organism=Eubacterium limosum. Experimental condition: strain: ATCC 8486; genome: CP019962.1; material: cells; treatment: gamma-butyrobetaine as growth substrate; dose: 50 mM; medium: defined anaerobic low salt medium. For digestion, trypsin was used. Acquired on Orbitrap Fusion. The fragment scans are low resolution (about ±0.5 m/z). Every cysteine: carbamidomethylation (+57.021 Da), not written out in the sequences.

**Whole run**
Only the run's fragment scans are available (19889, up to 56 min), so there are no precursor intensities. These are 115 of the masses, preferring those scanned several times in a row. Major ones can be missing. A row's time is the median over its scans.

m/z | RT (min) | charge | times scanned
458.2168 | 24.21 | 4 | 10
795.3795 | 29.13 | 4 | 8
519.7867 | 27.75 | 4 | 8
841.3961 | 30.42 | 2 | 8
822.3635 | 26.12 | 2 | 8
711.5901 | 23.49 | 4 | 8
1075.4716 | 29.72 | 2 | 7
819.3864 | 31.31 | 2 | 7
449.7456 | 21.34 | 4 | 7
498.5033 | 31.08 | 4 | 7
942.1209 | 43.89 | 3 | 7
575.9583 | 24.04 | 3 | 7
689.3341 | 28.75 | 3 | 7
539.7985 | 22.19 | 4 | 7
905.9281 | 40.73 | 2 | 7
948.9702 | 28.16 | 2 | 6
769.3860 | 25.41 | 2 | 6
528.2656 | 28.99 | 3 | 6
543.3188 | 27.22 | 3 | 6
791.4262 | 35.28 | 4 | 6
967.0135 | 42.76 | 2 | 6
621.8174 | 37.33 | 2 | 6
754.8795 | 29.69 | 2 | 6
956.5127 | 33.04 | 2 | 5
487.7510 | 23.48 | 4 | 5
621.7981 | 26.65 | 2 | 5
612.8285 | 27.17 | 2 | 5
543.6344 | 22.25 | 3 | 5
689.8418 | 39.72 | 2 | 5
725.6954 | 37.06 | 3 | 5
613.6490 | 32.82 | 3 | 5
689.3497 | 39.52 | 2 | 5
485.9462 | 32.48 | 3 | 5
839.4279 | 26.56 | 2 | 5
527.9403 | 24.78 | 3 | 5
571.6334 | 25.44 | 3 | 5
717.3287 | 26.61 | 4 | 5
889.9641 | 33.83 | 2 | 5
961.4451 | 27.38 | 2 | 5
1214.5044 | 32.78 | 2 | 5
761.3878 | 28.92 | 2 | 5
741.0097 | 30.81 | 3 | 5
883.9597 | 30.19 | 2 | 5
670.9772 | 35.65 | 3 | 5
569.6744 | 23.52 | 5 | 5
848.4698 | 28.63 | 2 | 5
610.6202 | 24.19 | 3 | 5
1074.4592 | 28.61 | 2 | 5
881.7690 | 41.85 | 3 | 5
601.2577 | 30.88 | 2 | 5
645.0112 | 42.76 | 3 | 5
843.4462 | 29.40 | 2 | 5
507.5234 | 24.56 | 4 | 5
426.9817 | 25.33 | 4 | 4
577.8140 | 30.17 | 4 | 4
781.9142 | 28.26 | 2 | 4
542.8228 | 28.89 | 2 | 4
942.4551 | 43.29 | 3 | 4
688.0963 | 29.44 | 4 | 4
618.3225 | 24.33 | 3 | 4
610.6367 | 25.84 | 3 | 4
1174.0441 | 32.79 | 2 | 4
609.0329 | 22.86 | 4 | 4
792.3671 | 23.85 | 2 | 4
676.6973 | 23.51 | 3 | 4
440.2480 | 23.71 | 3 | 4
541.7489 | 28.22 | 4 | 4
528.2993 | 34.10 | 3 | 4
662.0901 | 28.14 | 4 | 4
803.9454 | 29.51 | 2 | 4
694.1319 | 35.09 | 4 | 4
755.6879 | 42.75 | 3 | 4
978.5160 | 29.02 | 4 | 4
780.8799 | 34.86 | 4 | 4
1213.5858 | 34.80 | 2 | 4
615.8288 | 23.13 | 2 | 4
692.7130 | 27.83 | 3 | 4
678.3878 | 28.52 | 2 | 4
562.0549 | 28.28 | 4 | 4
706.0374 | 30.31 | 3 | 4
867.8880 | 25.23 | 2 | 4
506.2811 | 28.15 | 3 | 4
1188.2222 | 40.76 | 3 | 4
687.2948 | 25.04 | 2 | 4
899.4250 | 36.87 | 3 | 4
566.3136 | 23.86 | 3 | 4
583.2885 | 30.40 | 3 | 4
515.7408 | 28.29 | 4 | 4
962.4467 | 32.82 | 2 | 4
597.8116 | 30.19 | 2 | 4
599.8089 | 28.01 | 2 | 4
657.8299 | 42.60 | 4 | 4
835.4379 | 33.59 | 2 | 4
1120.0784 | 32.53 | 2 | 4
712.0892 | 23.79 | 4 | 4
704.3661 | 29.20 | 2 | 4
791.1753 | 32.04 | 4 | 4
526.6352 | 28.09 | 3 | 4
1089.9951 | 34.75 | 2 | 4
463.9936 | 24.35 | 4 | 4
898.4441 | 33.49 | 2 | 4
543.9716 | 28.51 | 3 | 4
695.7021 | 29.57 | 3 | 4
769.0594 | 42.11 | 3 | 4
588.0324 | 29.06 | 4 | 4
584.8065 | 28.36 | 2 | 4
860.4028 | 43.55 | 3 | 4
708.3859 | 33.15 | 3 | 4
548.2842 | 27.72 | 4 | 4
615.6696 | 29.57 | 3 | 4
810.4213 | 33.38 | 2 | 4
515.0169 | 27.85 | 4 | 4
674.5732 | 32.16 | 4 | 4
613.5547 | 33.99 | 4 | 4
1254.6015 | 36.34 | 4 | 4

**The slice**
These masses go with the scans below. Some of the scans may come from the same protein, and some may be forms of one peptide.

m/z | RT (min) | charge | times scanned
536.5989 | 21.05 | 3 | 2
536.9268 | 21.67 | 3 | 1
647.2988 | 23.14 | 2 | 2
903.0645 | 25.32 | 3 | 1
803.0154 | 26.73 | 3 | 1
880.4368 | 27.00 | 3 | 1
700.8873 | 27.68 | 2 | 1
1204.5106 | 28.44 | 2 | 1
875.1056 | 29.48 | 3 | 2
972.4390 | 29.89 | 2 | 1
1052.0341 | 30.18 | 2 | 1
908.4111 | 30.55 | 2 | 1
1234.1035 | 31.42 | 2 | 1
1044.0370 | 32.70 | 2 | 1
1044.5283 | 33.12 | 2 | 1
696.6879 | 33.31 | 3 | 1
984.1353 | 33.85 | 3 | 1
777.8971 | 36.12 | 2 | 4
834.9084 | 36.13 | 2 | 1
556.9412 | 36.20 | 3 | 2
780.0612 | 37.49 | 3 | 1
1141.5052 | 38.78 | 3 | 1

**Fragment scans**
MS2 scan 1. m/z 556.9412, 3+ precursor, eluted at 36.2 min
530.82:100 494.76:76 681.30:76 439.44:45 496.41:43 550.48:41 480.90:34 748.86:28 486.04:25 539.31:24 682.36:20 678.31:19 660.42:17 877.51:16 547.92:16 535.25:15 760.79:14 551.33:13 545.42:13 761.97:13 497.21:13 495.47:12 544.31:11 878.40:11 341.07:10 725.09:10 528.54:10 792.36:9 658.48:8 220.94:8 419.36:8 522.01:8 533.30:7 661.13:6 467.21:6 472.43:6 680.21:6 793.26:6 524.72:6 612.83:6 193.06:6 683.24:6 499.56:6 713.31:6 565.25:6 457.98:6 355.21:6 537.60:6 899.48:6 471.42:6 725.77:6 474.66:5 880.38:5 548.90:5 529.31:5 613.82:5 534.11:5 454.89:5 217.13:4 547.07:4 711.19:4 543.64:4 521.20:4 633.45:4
Proposed sequence: GYETNINPVFDMLR
Confidence: high
Protein: Formate dehydrogenase subunit alpha (B2M23_12645, A0AAC9QV84)
Explained peaks: b9++ at 494.76, y5 at 681.30, y7++ at 439.44, y8++ at 496.41, y5 isotope at 682.36, b6 at 678.31, y11++ or b6-H2O at 660.42, y7 at 877.51, y7 isotope at 878.40, y12++ at 725.09, b7 at 792.36, b2 at 220.94, y3 at 419.36, a2 at 193.06, b5 at 565.25

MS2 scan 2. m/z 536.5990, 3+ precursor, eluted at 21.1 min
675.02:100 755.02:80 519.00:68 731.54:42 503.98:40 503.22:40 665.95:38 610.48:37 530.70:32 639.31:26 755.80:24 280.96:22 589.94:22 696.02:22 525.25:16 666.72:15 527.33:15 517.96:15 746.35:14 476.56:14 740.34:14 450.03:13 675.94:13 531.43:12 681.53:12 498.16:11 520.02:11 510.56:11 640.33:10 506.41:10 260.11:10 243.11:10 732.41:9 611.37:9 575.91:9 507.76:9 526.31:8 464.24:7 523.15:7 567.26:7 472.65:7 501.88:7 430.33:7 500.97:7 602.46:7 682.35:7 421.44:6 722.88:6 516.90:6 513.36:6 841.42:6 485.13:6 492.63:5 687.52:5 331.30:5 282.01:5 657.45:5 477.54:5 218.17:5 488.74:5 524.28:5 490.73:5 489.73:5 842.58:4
Proposed sequence: VCEHLQCNHVLAK
Confidence: high
Protein: Formate dehydrogenase subunit alpha (B2M23_12645, A0AAC9QV84)
Explained peaks: y11++ at 675.02, y12++ at 755.02, b12++ at 731.54, y12+++ at 503.98, y10++ at 610.48, precursor-H2O+++ at 530.70, b5 or b10++ at 639.31, b9++ at 589.94, b11++ at 696.02, y6 at 681.53, b2 at 260.11, y5 at 567.26, y4 at 430.33, y6 isotope at 682.35, y7++ at 421.44, y7 at 841.42, y3 at 331.30, y2 at 218.17

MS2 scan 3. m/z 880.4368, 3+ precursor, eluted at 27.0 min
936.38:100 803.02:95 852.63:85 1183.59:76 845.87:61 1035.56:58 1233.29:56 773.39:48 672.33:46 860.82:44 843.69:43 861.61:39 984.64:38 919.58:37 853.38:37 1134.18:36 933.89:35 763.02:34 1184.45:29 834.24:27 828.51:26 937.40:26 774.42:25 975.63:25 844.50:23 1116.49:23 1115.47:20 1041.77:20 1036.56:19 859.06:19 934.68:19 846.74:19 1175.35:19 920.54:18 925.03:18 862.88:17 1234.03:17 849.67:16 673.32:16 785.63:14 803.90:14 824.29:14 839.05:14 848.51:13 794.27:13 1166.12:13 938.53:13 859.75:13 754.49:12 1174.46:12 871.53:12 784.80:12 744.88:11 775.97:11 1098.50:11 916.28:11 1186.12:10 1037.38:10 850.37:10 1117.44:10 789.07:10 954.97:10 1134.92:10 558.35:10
Proposed sequence: RLETACSTPVGEGM[Oxidation]VVYTNNAVVR
Confidence: high
Protein: Formate dehydrogenase subunit alpha (B2M23_12645, A0AAC9QV84)
Explained peaks: y8 at 936.38, b15++ at 803.02, b16++ at 852.63, b22++ at 1183.59, y9 at 1035.56, b23++ at 1233.29, y7 at 773.39, y6 at 672.33, y16++ at 860.82, b18++ at 984.64, b8 at 919.58, b21++ at 1134.18, b17++ at 933.89, y14++ at 763.02, y8 isotope at 937.40, y7 isotope at 774.42, b10 at 1115.47, b19++ at 1041.77, y9 isotope at 1036.56, b8 isotope at 920.54, y6 isotope at 673.32, b20++ or b10-NH3 at 1098.50, y18++ at 954.97, y5 at 558.35

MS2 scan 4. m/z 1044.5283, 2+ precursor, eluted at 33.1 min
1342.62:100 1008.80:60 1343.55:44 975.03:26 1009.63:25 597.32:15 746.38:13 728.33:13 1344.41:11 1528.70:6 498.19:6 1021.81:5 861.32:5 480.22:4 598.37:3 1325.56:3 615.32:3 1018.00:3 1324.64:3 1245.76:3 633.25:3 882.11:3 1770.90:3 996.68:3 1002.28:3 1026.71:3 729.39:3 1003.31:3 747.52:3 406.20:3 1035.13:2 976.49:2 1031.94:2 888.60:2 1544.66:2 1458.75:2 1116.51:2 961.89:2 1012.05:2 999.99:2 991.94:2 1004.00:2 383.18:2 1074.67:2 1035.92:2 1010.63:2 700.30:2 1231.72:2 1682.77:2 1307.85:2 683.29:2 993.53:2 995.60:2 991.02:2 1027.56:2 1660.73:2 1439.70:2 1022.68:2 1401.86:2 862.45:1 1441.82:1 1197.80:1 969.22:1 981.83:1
Proposed sequence: ITDVMSVPGNVNNN[Deamidated]LLCVK
Confidence: high
Protein: Formate dehydrogenase subunit alpha (B2M23_12645, A0AAC9QV84)
Explained peaks: y12 at 1342.62, y12 isotope at 1343.55, y8 at 975.03, b7 at 746.38, b7-H2O at 728.33, y14 at 1528.70, y7 at 861.32, y12-NH3 at 1325.56, y5-NH3 at 615.32, y11 at 1245.76, y3 at 406.20, b16 at 1682.77, y7 isotope at 862.45

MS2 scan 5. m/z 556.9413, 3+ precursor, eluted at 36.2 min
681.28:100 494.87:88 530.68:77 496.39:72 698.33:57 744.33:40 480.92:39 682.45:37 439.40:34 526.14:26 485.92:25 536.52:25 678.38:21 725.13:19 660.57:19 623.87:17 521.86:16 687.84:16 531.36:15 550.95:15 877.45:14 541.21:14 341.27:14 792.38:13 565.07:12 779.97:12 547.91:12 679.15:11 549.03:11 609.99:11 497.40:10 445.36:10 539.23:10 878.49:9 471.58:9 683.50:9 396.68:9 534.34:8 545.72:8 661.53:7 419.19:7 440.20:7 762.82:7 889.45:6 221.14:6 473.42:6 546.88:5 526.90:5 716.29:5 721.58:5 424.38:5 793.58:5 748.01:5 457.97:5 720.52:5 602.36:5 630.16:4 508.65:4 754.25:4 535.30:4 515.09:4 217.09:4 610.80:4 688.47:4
Same precursor as scan 1 and at about the same time. The peaks in common include that scan's b7, b9++, y3, y5, y7, y7++, y8++ and y12++.
Proposed sequence: GYETNINPVFDMLR
Confidence: high
Protein: Formate dehydrogenase subunit alpha (B2M23_12645, A0AAC9QV84)
Explained peaks: y5 at 681.28, b9++ at 494.87, y8++ at 496.39, y5 isotope at 682.45, y7++ at 439.40, b9-H2O++ at 485.92, b6 at 678.38, y12++ at 725.13, y11++ at 660.57, precursor-H2O+++ at 550.95, y7 at 877.45, y5++ at 341.27, b7 at 792.38, b5 at 565.07, y10++ at 609.99, b8++ at 445.36, y7 isotope at 878.49, b7++ at 396.68, y4 at 534.34, y3 at 419.19, b8 at 889.45, b2 at 221.14, b7 isotope at 793.58, b13++ at 748.01

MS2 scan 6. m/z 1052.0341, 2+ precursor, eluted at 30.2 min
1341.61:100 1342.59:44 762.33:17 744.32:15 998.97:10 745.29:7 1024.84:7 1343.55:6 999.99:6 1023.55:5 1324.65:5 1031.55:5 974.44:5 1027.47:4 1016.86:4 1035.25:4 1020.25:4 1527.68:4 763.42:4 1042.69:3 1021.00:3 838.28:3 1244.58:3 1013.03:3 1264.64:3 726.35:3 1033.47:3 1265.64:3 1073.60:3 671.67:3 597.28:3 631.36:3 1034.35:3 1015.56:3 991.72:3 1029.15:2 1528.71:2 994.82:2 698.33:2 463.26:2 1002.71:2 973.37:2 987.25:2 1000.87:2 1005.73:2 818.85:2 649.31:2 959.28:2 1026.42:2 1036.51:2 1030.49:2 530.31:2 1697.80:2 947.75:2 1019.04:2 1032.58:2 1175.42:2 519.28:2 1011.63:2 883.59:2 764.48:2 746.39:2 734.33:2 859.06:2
Proposed sequence: ITDVM[Oxidation]SVPGNVNNNLLCVK
Confidence: high
Protein: Formate dehydrogenase subunit alpha (B2M23_12645, A0AAC9QV84)
Explained peaks: y12 at 1341.61, y12 isotope at 1342.59, b7 at 762.33, b7-H2O at 744.32, y12-NH3 at 1324.65, y8 at 974.44, y14 at 1527.68, b7 isotope at 763.42, y11 at 1244.58, y9 at 1073.60, y14 isotope at 1528.71, b10 at 1030.49, b16 at 1697.80, y4 at 519.28, y6 at 746.39

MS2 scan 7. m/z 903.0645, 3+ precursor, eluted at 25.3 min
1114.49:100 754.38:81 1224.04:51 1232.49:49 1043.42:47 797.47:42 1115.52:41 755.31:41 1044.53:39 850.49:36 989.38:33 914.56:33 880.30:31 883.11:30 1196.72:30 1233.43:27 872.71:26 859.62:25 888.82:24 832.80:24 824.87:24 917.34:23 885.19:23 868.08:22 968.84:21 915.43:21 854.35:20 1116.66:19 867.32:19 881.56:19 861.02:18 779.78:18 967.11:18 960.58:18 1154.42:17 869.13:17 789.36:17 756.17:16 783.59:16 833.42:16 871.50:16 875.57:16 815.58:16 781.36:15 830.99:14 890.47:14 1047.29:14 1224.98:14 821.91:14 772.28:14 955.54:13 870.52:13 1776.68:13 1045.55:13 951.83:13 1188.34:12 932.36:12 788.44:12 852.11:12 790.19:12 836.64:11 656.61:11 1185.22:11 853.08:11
Proposed sequence: GDKNSNCVNCGNCIAECPTGALAPK
Confidence: fairly high
Protein: Formate dehydrogenase subunit alpha (B2M23_12645, A0AAC9QV84)
Explained peaks: y11 at 1114.49, y8 at 754.38, b23++ at 1232.49, y10 at 1043.42, b14++ at 797.47, y11 isotope at 1115.52, y8 isotope at 755.31, y10 isotope at 1044.53, b9 at 989.38, y9 at 914.56, b15++ at 832.80, y17++ at 917.34, y9 isotope at 915.43, y15++ at 779.78, b14-H2O++ at 788.44

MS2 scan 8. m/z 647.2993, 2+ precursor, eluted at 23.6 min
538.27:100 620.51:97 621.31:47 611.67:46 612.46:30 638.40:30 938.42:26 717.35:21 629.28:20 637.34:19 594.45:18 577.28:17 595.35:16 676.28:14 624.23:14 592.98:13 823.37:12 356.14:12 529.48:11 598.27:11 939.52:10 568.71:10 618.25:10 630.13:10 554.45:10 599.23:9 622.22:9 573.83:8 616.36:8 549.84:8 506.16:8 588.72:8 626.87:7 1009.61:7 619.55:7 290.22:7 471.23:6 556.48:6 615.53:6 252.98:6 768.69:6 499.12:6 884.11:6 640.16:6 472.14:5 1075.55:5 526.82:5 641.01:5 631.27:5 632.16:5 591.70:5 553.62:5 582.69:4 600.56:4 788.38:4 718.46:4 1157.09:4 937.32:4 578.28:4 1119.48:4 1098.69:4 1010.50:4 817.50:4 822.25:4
Proposed sequence: FAHDFVASEDR
Confidence: high
Protein: Formate dehydrogenase subunit alpha (B2M23_12645, A0AAC9QV84)
Explained peaks: y9++ at 538.27, precursor-H2O++ at 638.40, y8 at 938.42, b6 at 717.35, y5 at 577.28, y6 at 676.28, y7 at 823.37, b3 at 356.14, y8 isotope at 939.52, b5 at 618.25, y10++ at 573.83, y4 at 506.16, y2 at 290.22, b4 at 471.23, y9 at 1075.55, b7 at 788.38, b6 isotope at 718.46, y5 isotope at 578.28, b10 at 1119.48

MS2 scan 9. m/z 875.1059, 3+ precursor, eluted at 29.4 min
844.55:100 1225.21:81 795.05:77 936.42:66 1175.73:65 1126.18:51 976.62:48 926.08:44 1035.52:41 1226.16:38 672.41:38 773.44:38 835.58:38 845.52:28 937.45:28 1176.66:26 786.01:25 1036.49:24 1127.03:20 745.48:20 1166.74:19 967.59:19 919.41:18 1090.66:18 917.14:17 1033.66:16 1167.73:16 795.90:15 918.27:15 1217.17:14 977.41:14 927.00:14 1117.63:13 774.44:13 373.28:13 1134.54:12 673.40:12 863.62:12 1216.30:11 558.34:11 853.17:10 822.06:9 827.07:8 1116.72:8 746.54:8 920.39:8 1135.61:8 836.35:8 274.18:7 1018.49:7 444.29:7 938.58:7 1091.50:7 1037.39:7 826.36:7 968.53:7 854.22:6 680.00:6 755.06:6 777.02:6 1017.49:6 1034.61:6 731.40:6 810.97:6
Compared with scan 3, this peptide measures about 15.99 Da lighter. Shared peaks include scan 3's b8, y5, y6, y7, y8 and y9. Shifted by that mass, divided by the ion's charge: scan 3's b15++ to 795.05, b16++ to 844.55, b17++ to 926.08, b18++ to 976.62, b19++ to 1033.66.
Proposed sequence: RLETACSTPVGEGMVVYTNNAVVR
Confidence: high
Protein: Formate dehydrogenase subunit alpha (B2M23_12645, A0AAC9QV84)
Explained peaks: b16++ at 844.55, b23++ at 1225.21, b15++ at 795.05, y8 at 936.42, b22++ at 1175.73, b21++ at 1126.18, b18++ at 976.62, b17++ at 926.08, y9 at 1035.52, y6 at 672.41, y7 at 773.44, b16-H2O++ at 835.58, y8 isotope at 937.45, b15-H2O++ at 786.01, y9 isotope at 1036.49, b14++ at 745.48, b22-H2O++ at 1166.74, b18-H2O++ at 967.59, b8 at 919.41, b20++ at 1090.66, b17-H2O++ at 917.14, b19++ at 1033.66, y10-NH3 or b21-NH3++ at 1117.63, y7 isotope at 774.44, y3 at 373.28, y10 at 1134.54, y6 isotope at 673.40, b23-H2O++ at 1216.30, y5 at 558.34, y16++ at 853.17, b8 isotope at 920.39, y10 isotope at 1135.61, y2 at 274.18, y4 at 444.29, b13++ at 680.00, y14++ at 755.06, y9-H2O at 1017.49, b6 at 731.40

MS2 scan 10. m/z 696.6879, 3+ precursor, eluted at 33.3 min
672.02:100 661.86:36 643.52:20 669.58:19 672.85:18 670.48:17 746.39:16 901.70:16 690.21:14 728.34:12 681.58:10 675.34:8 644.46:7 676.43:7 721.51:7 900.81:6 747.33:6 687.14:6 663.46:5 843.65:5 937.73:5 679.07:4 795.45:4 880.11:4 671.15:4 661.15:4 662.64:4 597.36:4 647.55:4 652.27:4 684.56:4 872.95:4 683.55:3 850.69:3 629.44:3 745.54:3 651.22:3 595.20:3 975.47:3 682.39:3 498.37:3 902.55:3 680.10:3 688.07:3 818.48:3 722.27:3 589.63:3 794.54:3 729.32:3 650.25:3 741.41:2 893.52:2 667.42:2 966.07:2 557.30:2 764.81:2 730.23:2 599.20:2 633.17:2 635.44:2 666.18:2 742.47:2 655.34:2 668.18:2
Proposed sequence: not identified

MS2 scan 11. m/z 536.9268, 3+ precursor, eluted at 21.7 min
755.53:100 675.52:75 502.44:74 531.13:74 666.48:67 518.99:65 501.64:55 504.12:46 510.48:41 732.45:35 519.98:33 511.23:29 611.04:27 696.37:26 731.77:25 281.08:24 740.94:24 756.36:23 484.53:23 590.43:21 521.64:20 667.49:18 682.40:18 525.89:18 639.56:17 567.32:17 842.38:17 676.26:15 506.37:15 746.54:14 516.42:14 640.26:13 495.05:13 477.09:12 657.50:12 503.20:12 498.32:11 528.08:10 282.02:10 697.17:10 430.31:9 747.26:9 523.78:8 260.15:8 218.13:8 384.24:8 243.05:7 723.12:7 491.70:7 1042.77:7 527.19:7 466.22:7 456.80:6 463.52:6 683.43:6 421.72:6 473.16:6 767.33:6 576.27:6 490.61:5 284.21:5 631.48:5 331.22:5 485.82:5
Against scan 2, this peptide measures about 0.98 Da heavier. Recurring here: that scan's b12++, y2, y3, y4, y5, y7++, y11++ and y12+++.
Proposed sequence: VCEHLQCN[Deamidated]HVLAK
Confidence: high
Protein: Formate dehydrogenase subunit alpha (B2M23_12645, A0AAC9QV84)
Explained peaks: y12++ at 755.53, y11++ at 675.52, precursor-H2O+++ at 531.13, y12+++ at 504.12, y10++ at 611.04, b11++ at 696.37, b12++ at 731.77, b9++ at 590.43, b8++ at 521.64, y6 at 682.40, y5 at 567.32, y7 at 842.38, y12-H2O++ at 746.54, b10++ at 640.26, y4 at 430.31, b2 at 260.15, y2 at 218.13, b6++ at 384.24, y6 isotope at 683.43, y7++ at 421.72, b6 at 767.33, y5++ at 284.21, y3 at 331.22, y8++ at 485.82

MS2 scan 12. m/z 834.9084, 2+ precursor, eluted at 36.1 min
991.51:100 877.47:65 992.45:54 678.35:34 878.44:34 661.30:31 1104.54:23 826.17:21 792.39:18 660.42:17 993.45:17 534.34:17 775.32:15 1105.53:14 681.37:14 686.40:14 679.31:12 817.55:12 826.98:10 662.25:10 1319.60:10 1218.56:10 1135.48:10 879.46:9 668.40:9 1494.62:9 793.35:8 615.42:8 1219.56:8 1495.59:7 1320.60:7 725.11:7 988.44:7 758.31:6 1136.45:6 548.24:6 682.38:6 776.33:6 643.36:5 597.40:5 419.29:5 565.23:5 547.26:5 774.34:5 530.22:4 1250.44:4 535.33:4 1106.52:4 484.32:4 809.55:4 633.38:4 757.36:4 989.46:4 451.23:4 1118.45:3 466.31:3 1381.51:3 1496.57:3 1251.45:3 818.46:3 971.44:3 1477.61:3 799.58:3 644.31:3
The same neutral mass as scan 5, in a different charge state and at about the same time. Shared peaks include that scan's b5, b6, b7, y3, y4, y5, y7 and y12++.
Proposed sequence: GYETNINPVFDMLR
Confidence: high
Protein: Formate dehydrogenase subunit alpha (B2M23_12645, A0AAC9QV84)
Explained peaks: y8 at 991.51, y7 at 877.47, y8 isotope at 992.45, b6 at 678.35, y7 isotope at 878.44, b6-NH3 at 661.30, y9 at 1104.54, precursor-H2O++ at 826.17, b7 at 792.39, y11++ or b6-H2O at 660.42, y4 at 534.34, b7-NH3 at 775.32, y9 isotope at 1105.53, y5 at 681.37, b6 isotope at 679.31, b6-NH3 isotope at 662.25, y11 at 1319.60, y10 at 1218.56, b10 at 1135.48, b13 at 1494.62, b7 isotope at 793.35, y10 isotope at 1219.56, b13 isotope at 1495.59, y11 isotope at 1320.60, y12++ at 725.11, b9 at 988.44, b10 isotope at 1136.45, b5-NH3 at 548.24, y5 isotope at 682.38, b7-NH3 isotope at 776.33, y3 at 419.29, b5 at 565.23, b5-H2O at 547.26, b7-H2O at 774.34, b11 at 1250.44, y4 isotope at 535.33, b9 isotope at 989.46, b4 at 451.23, b10-NH3 at 1118.45, b12 at 1381.51, b11 isotope at 1251.45, b9-NH3 at 971.44, b13-NH3 at 1477.61

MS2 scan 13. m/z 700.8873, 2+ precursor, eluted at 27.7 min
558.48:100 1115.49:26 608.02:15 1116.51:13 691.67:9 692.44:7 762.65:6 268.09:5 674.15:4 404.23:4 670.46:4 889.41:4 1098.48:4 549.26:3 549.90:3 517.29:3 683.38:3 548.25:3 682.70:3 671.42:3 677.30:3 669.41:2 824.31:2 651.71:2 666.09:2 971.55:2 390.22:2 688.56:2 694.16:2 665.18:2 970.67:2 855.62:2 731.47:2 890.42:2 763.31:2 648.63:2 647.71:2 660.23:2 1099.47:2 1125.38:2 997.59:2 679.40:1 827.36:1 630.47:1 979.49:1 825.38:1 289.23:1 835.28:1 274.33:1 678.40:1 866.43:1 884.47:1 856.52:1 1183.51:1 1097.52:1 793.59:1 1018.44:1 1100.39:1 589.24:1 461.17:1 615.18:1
Proposed sequence: VSVPEGTTILN[Deamidated]AAK
Confidence: high
Protein: Formate dehydrogenase subunit alpha (B2M23_12645, A0AAC9QV84)
Explained peaks: y11++ at 558.48, y11 at 1115.49, y12++ at 608.02, y11 isotope at 1116.51, precursor-H2O++ at 691.67, b3-H2O at 268.09, y4 at 404.23, b7 at 670.46, y9 at 889.41, y11-NH3 at 1098.48, y5 at 517.29, y9 isotope at 890.42, y11-NH3 isotope at 1099.47

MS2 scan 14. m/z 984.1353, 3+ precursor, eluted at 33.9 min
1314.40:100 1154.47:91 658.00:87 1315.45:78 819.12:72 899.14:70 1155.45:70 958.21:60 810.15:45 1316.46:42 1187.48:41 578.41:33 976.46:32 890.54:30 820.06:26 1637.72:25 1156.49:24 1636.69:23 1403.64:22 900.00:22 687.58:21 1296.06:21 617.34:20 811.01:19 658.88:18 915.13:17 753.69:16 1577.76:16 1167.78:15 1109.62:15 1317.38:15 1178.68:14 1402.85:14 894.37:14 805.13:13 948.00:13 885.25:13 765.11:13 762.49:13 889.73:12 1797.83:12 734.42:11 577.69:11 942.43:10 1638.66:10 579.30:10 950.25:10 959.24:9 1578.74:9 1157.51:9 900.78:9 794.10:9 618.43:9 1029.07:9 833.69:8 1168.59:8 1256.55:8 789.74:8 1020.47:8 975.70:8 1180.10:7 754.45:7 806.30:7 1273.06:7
Proposed sequence: KFMPLPYTDTVETICPYCGVGCTLK
Confidence: fairly high
Protein: Formate dehydrogenase subunit alpha (B2M23_12645, A0AAC9QV84)
Explained peaks: y11 at 1314.40, y10 at 1154.47, y11++ at 658.00, y11 isotope at 1315.45, b14++ at 819.12, b15++ at 899.14, y10 isotope at 1155.45, b14-H2O++ at 810.15, b20++ at 1187.48, y5 at 578.41, b14 isotope at 1637.72, b14 at 1636.69, b22++ at 1296.06, b5 at 617.34, y20++ at 1167.78, b24++ or y24-H2O++ at 1402.85, y8 at 894.37, y13++ at 765.11, b13++ at 762.49, y7 at 734.42, y10++ at 577.69, y5 isotope at 579.30, b5 isotope at 618.43, y22++ at 1273.06

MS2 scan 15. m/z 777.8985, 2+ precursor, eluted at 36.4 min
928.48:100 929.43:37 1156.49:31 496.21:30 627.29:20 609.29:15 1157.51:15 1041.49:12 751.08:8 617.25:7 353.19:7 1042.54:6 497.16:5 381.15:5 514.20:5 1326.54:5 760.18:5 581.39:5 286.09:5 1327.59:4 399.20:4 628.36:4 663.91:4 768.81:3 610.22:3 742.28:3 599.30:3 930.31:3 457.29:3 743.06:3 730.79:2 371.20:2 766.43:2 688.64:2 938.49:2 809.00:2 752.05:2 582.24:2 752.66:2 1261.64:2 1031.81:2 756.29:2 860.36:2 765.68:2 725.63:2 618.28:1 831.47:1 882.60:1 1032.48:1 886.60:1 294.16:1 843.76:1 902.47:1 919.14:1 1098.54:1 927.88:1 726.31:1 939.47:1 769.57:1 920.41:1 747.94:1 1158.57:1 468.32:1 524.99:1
Proposed sequence: EVGIDIPTLCYFK
Confidence: high
Protein: Formate dehydrogenase subunit alpha (B2M23_12645, A0AAC9QV84)
Explained peaks: y7 at 928.48, y7 isotope at 929.43, y9 at 1156.49, b5-H2O at 496.21, b6 at 627.29, b6-H2O at 609.29, y9 isotope at 1157.51, y8 at 1041.49, y4 at 617.25, y8 isotope at 1042.54, b4-H2O at 381.15, b5 at 514.20, y11 at 1326.54, b3 at 286.09, y11 isotope at 1327.59, b4 at 399.20, b6 isotope at 628.36, y11++ at 663.91, precursor-H2O++ at 768.81, b6-H2O isotope at 610.22, y3 at 457.29, a4 at 371.20, b9 at 938.49, y4 isotope at 618.28, y2 at 294.16, b10 at 1098.54, b9 isotope at 939.47

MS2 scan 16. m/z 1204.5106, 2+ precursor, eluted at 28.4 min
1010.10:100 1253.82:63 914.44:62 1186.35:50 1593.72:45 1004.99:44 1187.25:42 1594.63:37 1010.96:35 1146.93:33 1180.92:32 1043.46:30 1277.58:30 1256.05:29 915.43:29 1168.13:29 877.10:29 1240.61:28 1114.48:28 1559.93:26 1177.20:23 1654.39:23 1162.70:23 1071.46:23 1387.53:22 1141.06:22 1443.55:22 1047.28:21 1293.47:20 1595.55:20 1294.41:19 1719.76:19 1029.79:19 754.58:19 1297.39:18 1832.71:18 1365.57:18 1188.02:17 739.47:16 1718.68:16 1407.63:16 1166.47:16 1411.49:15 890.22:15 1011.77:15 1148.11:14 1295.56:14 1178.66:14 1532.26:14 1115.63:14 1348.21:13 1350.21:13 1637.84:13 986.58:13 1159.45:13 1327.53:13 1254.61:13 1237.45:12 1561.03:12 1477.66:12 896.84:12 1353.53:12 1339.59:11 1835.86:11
Proposed sequence: NSNCVNCGN[Deamidated]CIAECPTGALAPK
Confidence: very low
Close rivals: NSN[Deamidated]CVNCGNCIAECPTGALAPK (very low); N[Deamidated]SNCVNCGNCIAECPTGALAPK (very low); NSNCVN[Deamidated]CGNCIAECPTGALAPK (very low)
Same sequence; the site is what is uncertain.
Protein: Formate dehydrogenase subunit alpha (B2M23_12645, A0AAC9QV84)
Explained peaks for the leading candidate: y9 at 914.44, y10 at 1043.46, y9 isotope at 915.43, y11 at 1114.48, b14 at 1654.39, y13 at 1387.53, y16 at 1719.76, y8 at 754.58, b12 at 1365.57, y11 isotope at 1115.63

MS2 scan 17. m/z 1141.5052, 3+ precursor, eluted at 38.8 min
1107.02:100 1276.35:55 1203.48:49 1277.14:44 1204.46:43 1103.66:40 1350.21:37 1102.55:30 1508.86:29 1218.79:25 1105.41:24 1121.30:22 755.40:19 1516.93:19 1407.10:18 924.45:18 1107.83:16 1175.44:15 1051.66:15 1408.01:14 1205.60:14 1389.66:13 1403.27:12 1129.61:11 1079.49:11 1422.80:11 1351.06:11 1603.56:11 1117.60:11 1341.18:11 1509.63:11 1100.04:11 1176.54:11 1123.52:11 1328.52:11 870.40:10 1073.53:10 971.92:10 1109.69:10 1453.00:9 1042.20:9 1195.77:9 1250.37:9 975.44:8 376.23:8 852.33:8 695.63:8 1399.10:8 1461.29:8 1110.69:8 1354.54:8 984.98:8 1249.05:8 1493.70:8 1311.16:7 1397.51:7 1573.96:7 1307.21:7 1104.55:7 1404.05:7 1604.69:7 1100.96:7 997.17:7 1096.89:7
Proposed sequence: M[Oxidation]GAEGFDFN[Deamidated]SSAEIMDEIASVTPSYAGVSHER via the M+1 peak
Confidence: medium
Close rivals: M[Oxidation]GAEGFDFNSSAEIMDEIASVTPSYAGVSHER via the M+2 peak (very low)
A deamidated peptide is hard to tell from a heavier isotope of the unmodified one.
Protein: a variant or close relative of Formate dehydrogenase subunit alpha (B2M23_12645, A0AAC9QV84)
Explained peaks for the leading candidate: y24++ at 1276.35, y11 at 1203.48, y11 isotope at 1204.46, y10 at 1102.55, y23++ at 1218.79, y7 at 755.40, y26++ at 1407.10, y22++ at 1175.44, b20-H2O++ at 1051.66, y13 at 1389.66, b10 or y30+++ at 1073.53, y18++ at 975.44, y16++ at 852.33, y13++ at 695.63

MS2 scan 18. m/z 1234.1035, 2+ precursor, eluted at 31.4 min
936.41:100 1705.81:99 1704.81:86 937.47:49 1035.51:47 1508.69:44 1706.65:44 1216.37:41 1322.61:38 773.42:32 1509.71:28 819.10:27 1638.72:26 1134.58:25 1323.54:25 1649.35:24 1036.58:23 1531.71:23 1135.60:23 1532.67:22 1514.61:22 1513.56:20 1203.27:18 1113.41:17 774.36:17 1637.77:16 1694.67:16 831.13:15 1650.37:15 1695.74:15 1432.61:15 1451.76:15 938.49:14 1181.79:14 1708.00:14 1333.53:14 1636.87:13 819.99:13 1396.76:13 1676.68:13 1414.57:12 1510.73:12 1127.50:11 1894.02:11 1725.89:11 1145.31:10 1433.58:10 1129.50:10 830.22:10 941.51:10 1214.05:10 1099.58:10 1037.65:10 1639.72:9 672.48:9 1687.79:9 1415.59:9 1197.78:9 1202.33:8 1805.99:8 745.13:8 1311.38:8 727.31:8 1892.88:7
Relative to scan 9, the neutral mass is about 156.10 Da lighter. The peaks in common include scan 9's y6, y7, y8, y9 and y10.
Proposed sequence: LETACSTPVGEGMVVYTNNAVVR
Confidence: high
Protein: Formate dehydrogenase subunit alpha (B2M23_12645, A0AAC9QV84)
Explained peaks: y8 at 936.41, y16 isotope at 1705.81, y16 at 1704.81, y8 isotope at 937.47, y9 at 1035.51, y14 at 1508.69, y12 at 1322.61, y7 at 773.42, y14 isotope at 1509.71, y10 at 1134.58, y12 isotope at 1323.54, y9 isotope at 1036.58, b15 at 1531.71, y10 isotope at 1135.60, b15 isotope at 1532.67, b15-H2O at 1513.56, y7 isotope at 774.36, b16 at 1694.67, b16 isotope at 1695.74, b14 at 1432.61, y13 at 1451.76, b13 at 1333.53, b16-H2O at 1676.68, b14-H2O at 1414.57, b11-H2O at 1127.50, b14 isotope at 1433.58, y6 at 672.48, y16-NH3 at 1687.79, b14-H2O isotope at 1415.59, y17 at 1805.99

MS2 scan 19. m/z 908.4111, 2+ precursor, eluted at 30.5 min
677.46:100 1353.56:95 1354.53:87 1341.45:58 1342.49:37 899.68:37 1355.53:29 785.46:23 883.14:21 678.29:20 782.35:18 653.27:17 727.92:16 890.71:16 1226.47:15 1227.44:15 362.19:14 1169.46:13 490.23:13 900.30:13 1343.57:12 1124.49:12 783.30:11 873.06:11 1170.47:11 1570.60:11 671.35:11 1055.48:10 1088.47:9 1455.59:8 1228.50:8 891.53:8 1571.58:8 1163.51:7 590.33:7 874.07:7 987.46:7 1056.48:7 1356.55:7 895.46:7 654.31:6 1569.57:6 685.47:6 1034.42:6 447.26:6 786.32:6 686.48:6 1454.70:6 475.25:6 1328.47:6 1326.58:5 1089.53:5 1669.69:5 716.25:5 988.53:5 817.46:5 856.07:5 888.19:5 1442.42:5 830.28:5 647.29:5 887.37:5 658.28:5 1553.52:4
Proposed sequence: FVDLN[Deamidated]GNCIEYDEVK
Confidence: high
Protein: Formate dehydrogenase subunit alpha (B2M23_12645, A0AAC9QV84)
Explained peaks: y11 at 1341.45, y11 isotope at 1342.49, precursor-H2O++ at 899.68, y13++ at 785.46, y6 at 782.35, y5 at 653.27, y12++ at 727.92, y10 at 1226.47, y10 isotope at 1227.44, b3 at 362.19, y9 at 1169.46, y4 at 490.23, y6 isotope at 783.30, y9 isotope at 1170.47, b13 at 1570.60, y11++ at 671.35, y8 at 1055.48, b13 isotope at 1571.58, b10 at 1163.51, b5 at 590.33, y8 isotope at 1056.48, y7 at 895.46, y5 isotope at 654.31, y13 at 1569.57, b9 at 1034.42, a4 at 447.26, y12 at 1454.70, b4 at 475.25, b11 at 1326.58, b14 at 1669.69, b6 at 647.29, b13-NH3 at 1553.52

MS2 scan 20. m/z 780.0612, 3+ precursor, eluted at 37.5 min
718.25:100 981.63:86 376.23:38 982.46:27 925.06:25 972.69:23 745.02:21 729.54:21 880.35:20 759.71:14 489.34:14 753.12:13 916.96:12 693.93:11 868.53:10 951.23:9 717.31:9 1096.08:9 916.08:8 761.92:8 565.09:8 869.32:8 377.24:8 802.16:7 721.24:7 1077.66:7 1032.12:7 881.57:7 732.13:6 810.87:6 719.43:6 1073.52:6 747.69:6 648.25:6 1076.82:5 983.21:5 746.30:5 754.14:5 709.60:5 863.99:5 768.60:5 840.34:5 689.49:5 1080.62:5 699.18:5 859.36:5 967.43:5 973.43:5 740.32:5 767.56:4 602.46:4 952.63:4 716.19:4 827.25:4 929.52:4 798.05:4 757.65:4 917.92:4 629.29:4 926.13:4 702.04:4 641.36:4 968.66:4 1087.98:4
Proposed sequence: KNGVLEEATWEEAYDLITQK via the M+1 peak
Confidence: high
Protein: Formate dehydrogenase subunit alpha (B2M23_12645, A0AAC9QV84)
Explained peaks: b17++ at 981.63, y3 at 376.23, b16++ at 925.06, b13++ at 729.54, y7 at 880.35, y4 at 489.34, b12++ at 693.93, b15++ at 868.53, y8 at 951.23, y6 at 717.31, b19++ or y19-H2O++ at 1096.08, b16-H2O++ at 916.08, y3 isotope at 377.24, b14++ at 810.87, y9 at 1080.62, b11++ at 629.29, b6 at 641.36

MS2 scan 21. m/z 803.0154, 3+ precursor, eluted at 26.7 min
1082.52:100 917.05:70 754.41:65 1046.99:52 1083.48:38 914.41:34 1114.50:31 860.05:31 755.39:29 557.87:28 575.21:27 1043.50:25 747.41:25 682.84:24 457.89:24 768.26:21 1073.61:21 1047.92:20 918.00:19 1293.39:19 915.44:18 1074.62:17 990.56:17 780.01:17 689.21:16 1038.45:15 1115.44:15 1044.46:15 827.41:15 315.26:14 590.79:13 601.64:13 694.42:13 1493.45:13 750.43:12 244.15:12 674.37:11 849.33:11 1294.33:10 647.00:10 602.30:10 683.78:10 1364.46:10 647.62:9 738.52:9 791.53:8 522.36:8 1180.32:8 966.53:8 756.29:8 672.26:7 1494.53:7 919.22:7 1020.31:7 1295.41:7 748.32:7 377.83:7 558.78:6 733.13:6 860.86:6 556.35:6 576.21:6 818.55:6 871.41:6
Relative to scan 7, the neutral mass is about 300.15 Da lighter. Recurring here: scan 7's y8, y9, y10, y11, y15++ and y17++. Shifted by that mass, divided by the ion's charge: that scan's b9 to 689.21 (b6 here), b14++ to 647.62 (b11++ here), b15++ to 682.84 (b12++ here), b23++ to 1082.52 (b20++ here).
Proposed sequence: NSNCVNCGNCIAECPTGALAPK
Confidence: high
Protein: Formate dehydrogenase subunit alpha (B2M23_12645, A0AAC9QV84)
Explained peaks: b20++ at 1082.52, y17++ at 917.05, y8 at 754.41, y9 at 914.41, y11 at 1114.50, y16++ at 860.05, y8 isotope at 755.39, y11++ at 557.87, b5 at 575.21, y10 at 1043.50, b13++ at 747.41, b12++ at 682.84, y9++ at 457.89, b20-H2O++ at 1073.61, b11 at 1293.39, y9 isotope at 915.44, b18++ at 990.56, y15++ at 780.01, b6 at 689.21, y11 isotope at 1115.44, y10 isotope at 1044.46, b14++ at 827.41, y3 at 315.26, b10++ at 590.79, y13++ at 694.42, b13 at 1493.45, y2 at 244.15, b7 at 849.33, b11 isotope at 1294.33, b12 at 1364.46, b11++ at 647.62, y10++ at 522.36, b10 at 1180.32, y18++ at 966.53, b6-NH3 at 672.26, b13 isotope at 1494.53, b9 at 1020.31, y8++ at 377.83, y6 at 556.35, b5 isotope at 576.21

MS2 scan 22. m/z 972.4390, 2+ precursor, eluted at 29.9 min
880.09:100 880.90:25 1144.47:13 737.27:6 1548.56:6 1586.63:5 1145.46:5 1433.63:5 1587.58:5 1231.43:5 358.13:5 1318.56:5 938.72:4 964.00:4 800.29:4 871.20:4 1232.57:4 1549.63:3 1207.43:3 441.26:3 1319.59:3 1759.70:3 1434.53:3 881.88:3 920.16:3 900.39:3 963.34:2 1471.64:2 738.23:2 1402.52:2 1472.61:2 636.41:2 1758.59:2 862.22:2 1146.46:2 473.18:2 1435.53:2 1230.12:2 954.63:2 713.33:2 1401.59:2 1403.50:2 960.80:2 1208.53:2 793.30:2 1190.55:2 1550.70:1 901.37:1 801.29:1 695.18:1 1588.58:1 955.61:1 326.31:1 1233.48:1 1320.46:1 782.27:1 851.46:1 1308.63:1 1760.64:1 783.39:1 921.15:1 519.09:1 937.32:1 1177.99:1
Proposed sequence: GQPIDDSSPFYTYDPNK
Confidence: high
Protein: Formate dehydrogenase subunit alpha (B2M23_12645, A0AAC9QV84)
Explained peaks: y15++ at 880.09, y9 at 1144.47, y6 at 737.27, y13 at 1548.56, b14 at 1586.63, y9 isotope at 1145.46, y12 at 1433.63, b14 isotope at 1587.58, y10 at 1231.43, y3 at 358.13, y11 at 1318.56, b8 at 800.29, y10 isotope at 1232.57, y13 isotope at 1549.63, b11 at 1207.43, y11 isotope at 1319.59, y12 isotope at 1434.53, y7 at 900.39, precursor-H2O++ at 963.34, b13 at 1471.64, y6 isotope at 738.23, b13 isotope at 1472.61, y5 at 636.41, y15 at 1758.59, y4 at 473.18, b11 isotope at 1208.53, y7 isotope at 901.37, b8 isotope at 801.29, b8-H2O at 782.27

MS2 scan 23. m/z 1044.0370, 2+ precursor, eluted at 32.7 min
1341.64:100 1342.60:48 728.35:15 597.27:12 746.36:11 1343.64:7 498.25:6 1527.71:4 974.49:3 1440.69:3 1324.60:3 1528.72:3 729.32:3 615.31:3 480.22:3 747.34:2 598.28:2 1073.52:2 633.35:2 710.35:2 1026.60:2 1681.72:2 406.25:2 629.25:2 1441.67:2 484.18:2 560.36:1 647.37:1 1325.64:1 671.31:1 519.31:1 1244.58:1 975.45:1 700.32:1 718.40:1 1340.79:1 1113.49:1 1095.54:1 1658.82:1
Compared with scan 6, this peptide measures about 15.99 Da lighter. Shared peaks include scan 6's y4, y8, y9, y12 and y14.
Proposed sequence: ITDVMSVPGNVNNNLLCVK
Confidence: high
Protein: Formate dehydrogenase subunit alpha (B2M23_12645, A0AAC9QV84)
Explained peaks: y12 at 1341.64, y12 isotope at 1342.60, b7-H2O or y6-H2O at 728.35, b7 or y6 at 746.36, y14 at 1527.71, y8 at 974.49, y13 at 1440.69, y14 isotope at 1528.72, y5-NH3 at 615.31, y9 at 1073.52, y3 at 406.25, b6-H2O at 629.25, y13 isotope at 1441.67, y4 at 519.31, y8 isotope at 975.45, b11 at 1113.49, b11-H2O at 1095.54

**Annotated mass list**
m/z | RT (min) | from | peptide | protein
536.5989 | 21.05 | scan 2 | VCEHLQCNHVLAK | Formate dehydrogenase subunit alpha (A0AAC9QV84)
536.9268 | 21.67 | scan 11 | VCEHLQCN[Deamidated]HVLAK | Formate dehydrogenase subunit alpha (A0AAC9QV84)
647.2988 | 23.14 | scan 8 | FAHDFVASEDR | Formate dehydrogenase subunit alpha (A0AAC9QV84)
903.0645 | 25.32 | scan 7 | GDKNSNCVNCGNCIAECPTGALAPK | Formate dehydrogenase subunit alpha (A0AAC9QV84)
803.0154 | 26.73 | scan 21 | NSNCVNCGNCIAECPTGALAPK | Formate dehydrogenase subunit alpha (A0AAC9QV84)
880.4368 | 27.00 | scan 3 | RLETACSTPVGEGM[Oxidation]VVYTNNAVVR | Formate dehydrogenase subunit alpha (A0AAC9QV84)
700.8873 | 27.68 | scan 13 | VSVPEGTTILN[Deamidated]AAK | Formate dehydrogenase subunit alpha (A0AAC9QV84)
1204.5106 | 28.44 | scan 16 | NSNCVNCGN[Deamidated]CIAECPTGALAPK (site uncertain) | Formate dehydrogenase subunit alpha (A0AAC9QV84)
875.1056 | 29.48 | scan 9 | RLETACSTPVGEGMVVYTNNAVVR | Formate dehydrogenase subunit alpha (A0AAC9QV84)
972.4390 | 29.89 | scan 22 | GQPIDDSSPFYTYDPNK | Formate dehydrogenase subunit alpha (A0AAC9QV84)
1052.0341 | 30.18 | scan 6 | ITDVM[Oxidation]SVPGNVNNNLLCVK | Formate dehydrogenase subunit alpha (A0AAC9QV84)
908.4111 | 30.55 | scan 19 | FVDLN[Deamidated]GNCIEYDEVK | Formate dehydrogenase subunit alpha (A0AAC9QV84)
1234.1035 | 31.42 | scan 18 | LETACSTPVGEGMVVYTNNAVVR | Formate dehydrogenase subunit alpha (A0AAC9QV84)
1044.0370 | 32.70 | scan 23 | ITDVMSVPGNVNNNLLCVK | Formate dehydrogenase subunit alpha (A0AAC9QV84)
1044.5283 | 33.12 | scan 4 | ITDVMSVPGNVNNN[Deamidated]LLCVK | Formate dehydrogenase subunit alpha (A0AAC9QV84)
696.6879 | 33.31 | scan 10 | unlabelled | -
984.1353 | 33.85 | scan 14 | KFMPLPYTDTVETICPYCGVGCTLK | Formate dehydrogenase subunit alpha (A0AAC9QV84)
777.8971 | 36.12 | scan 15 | EVGIDIPTLCYFK | Formate dehydrogenase subunit alpha (A0AAC9QV84)
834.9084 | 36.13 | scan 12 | GYETNINPVFDMLR | Formate dehydrogenase subunit alpha (A0AAC9QV84)
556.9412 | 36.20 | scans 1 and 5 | GYETNINPVFDMLR | Formate dehydrogenase subunit alpha (A0AAC9QV84)
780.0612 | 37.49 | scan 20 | KNGVLEEATWEEAYDLITQK via the M+1 peak | Formate dehydrogenase subunit alpha (A0AAC9QV84)
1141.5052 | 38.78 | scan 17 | M[Oxidation]GAEGFDFN[Deamidated]SSAEIMDEIASVTPSYAGVSHER via the M+1 peak (uncertain) | a variant or close relative of Formate dehydrogenase subunit alpha (A0AAC9QV84)

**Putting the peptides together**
- Scans 1, 2, 3, 4, 5, 6, 7, 8, 9, 11, 12, 13, 14, 15, 16, 17, 18, 19, 20, 21, 22 and 23: 15 peptides of Formate dehydrogenase subunit alpha (B2M23_12645, A0AAC9QV84) or of its close relatives.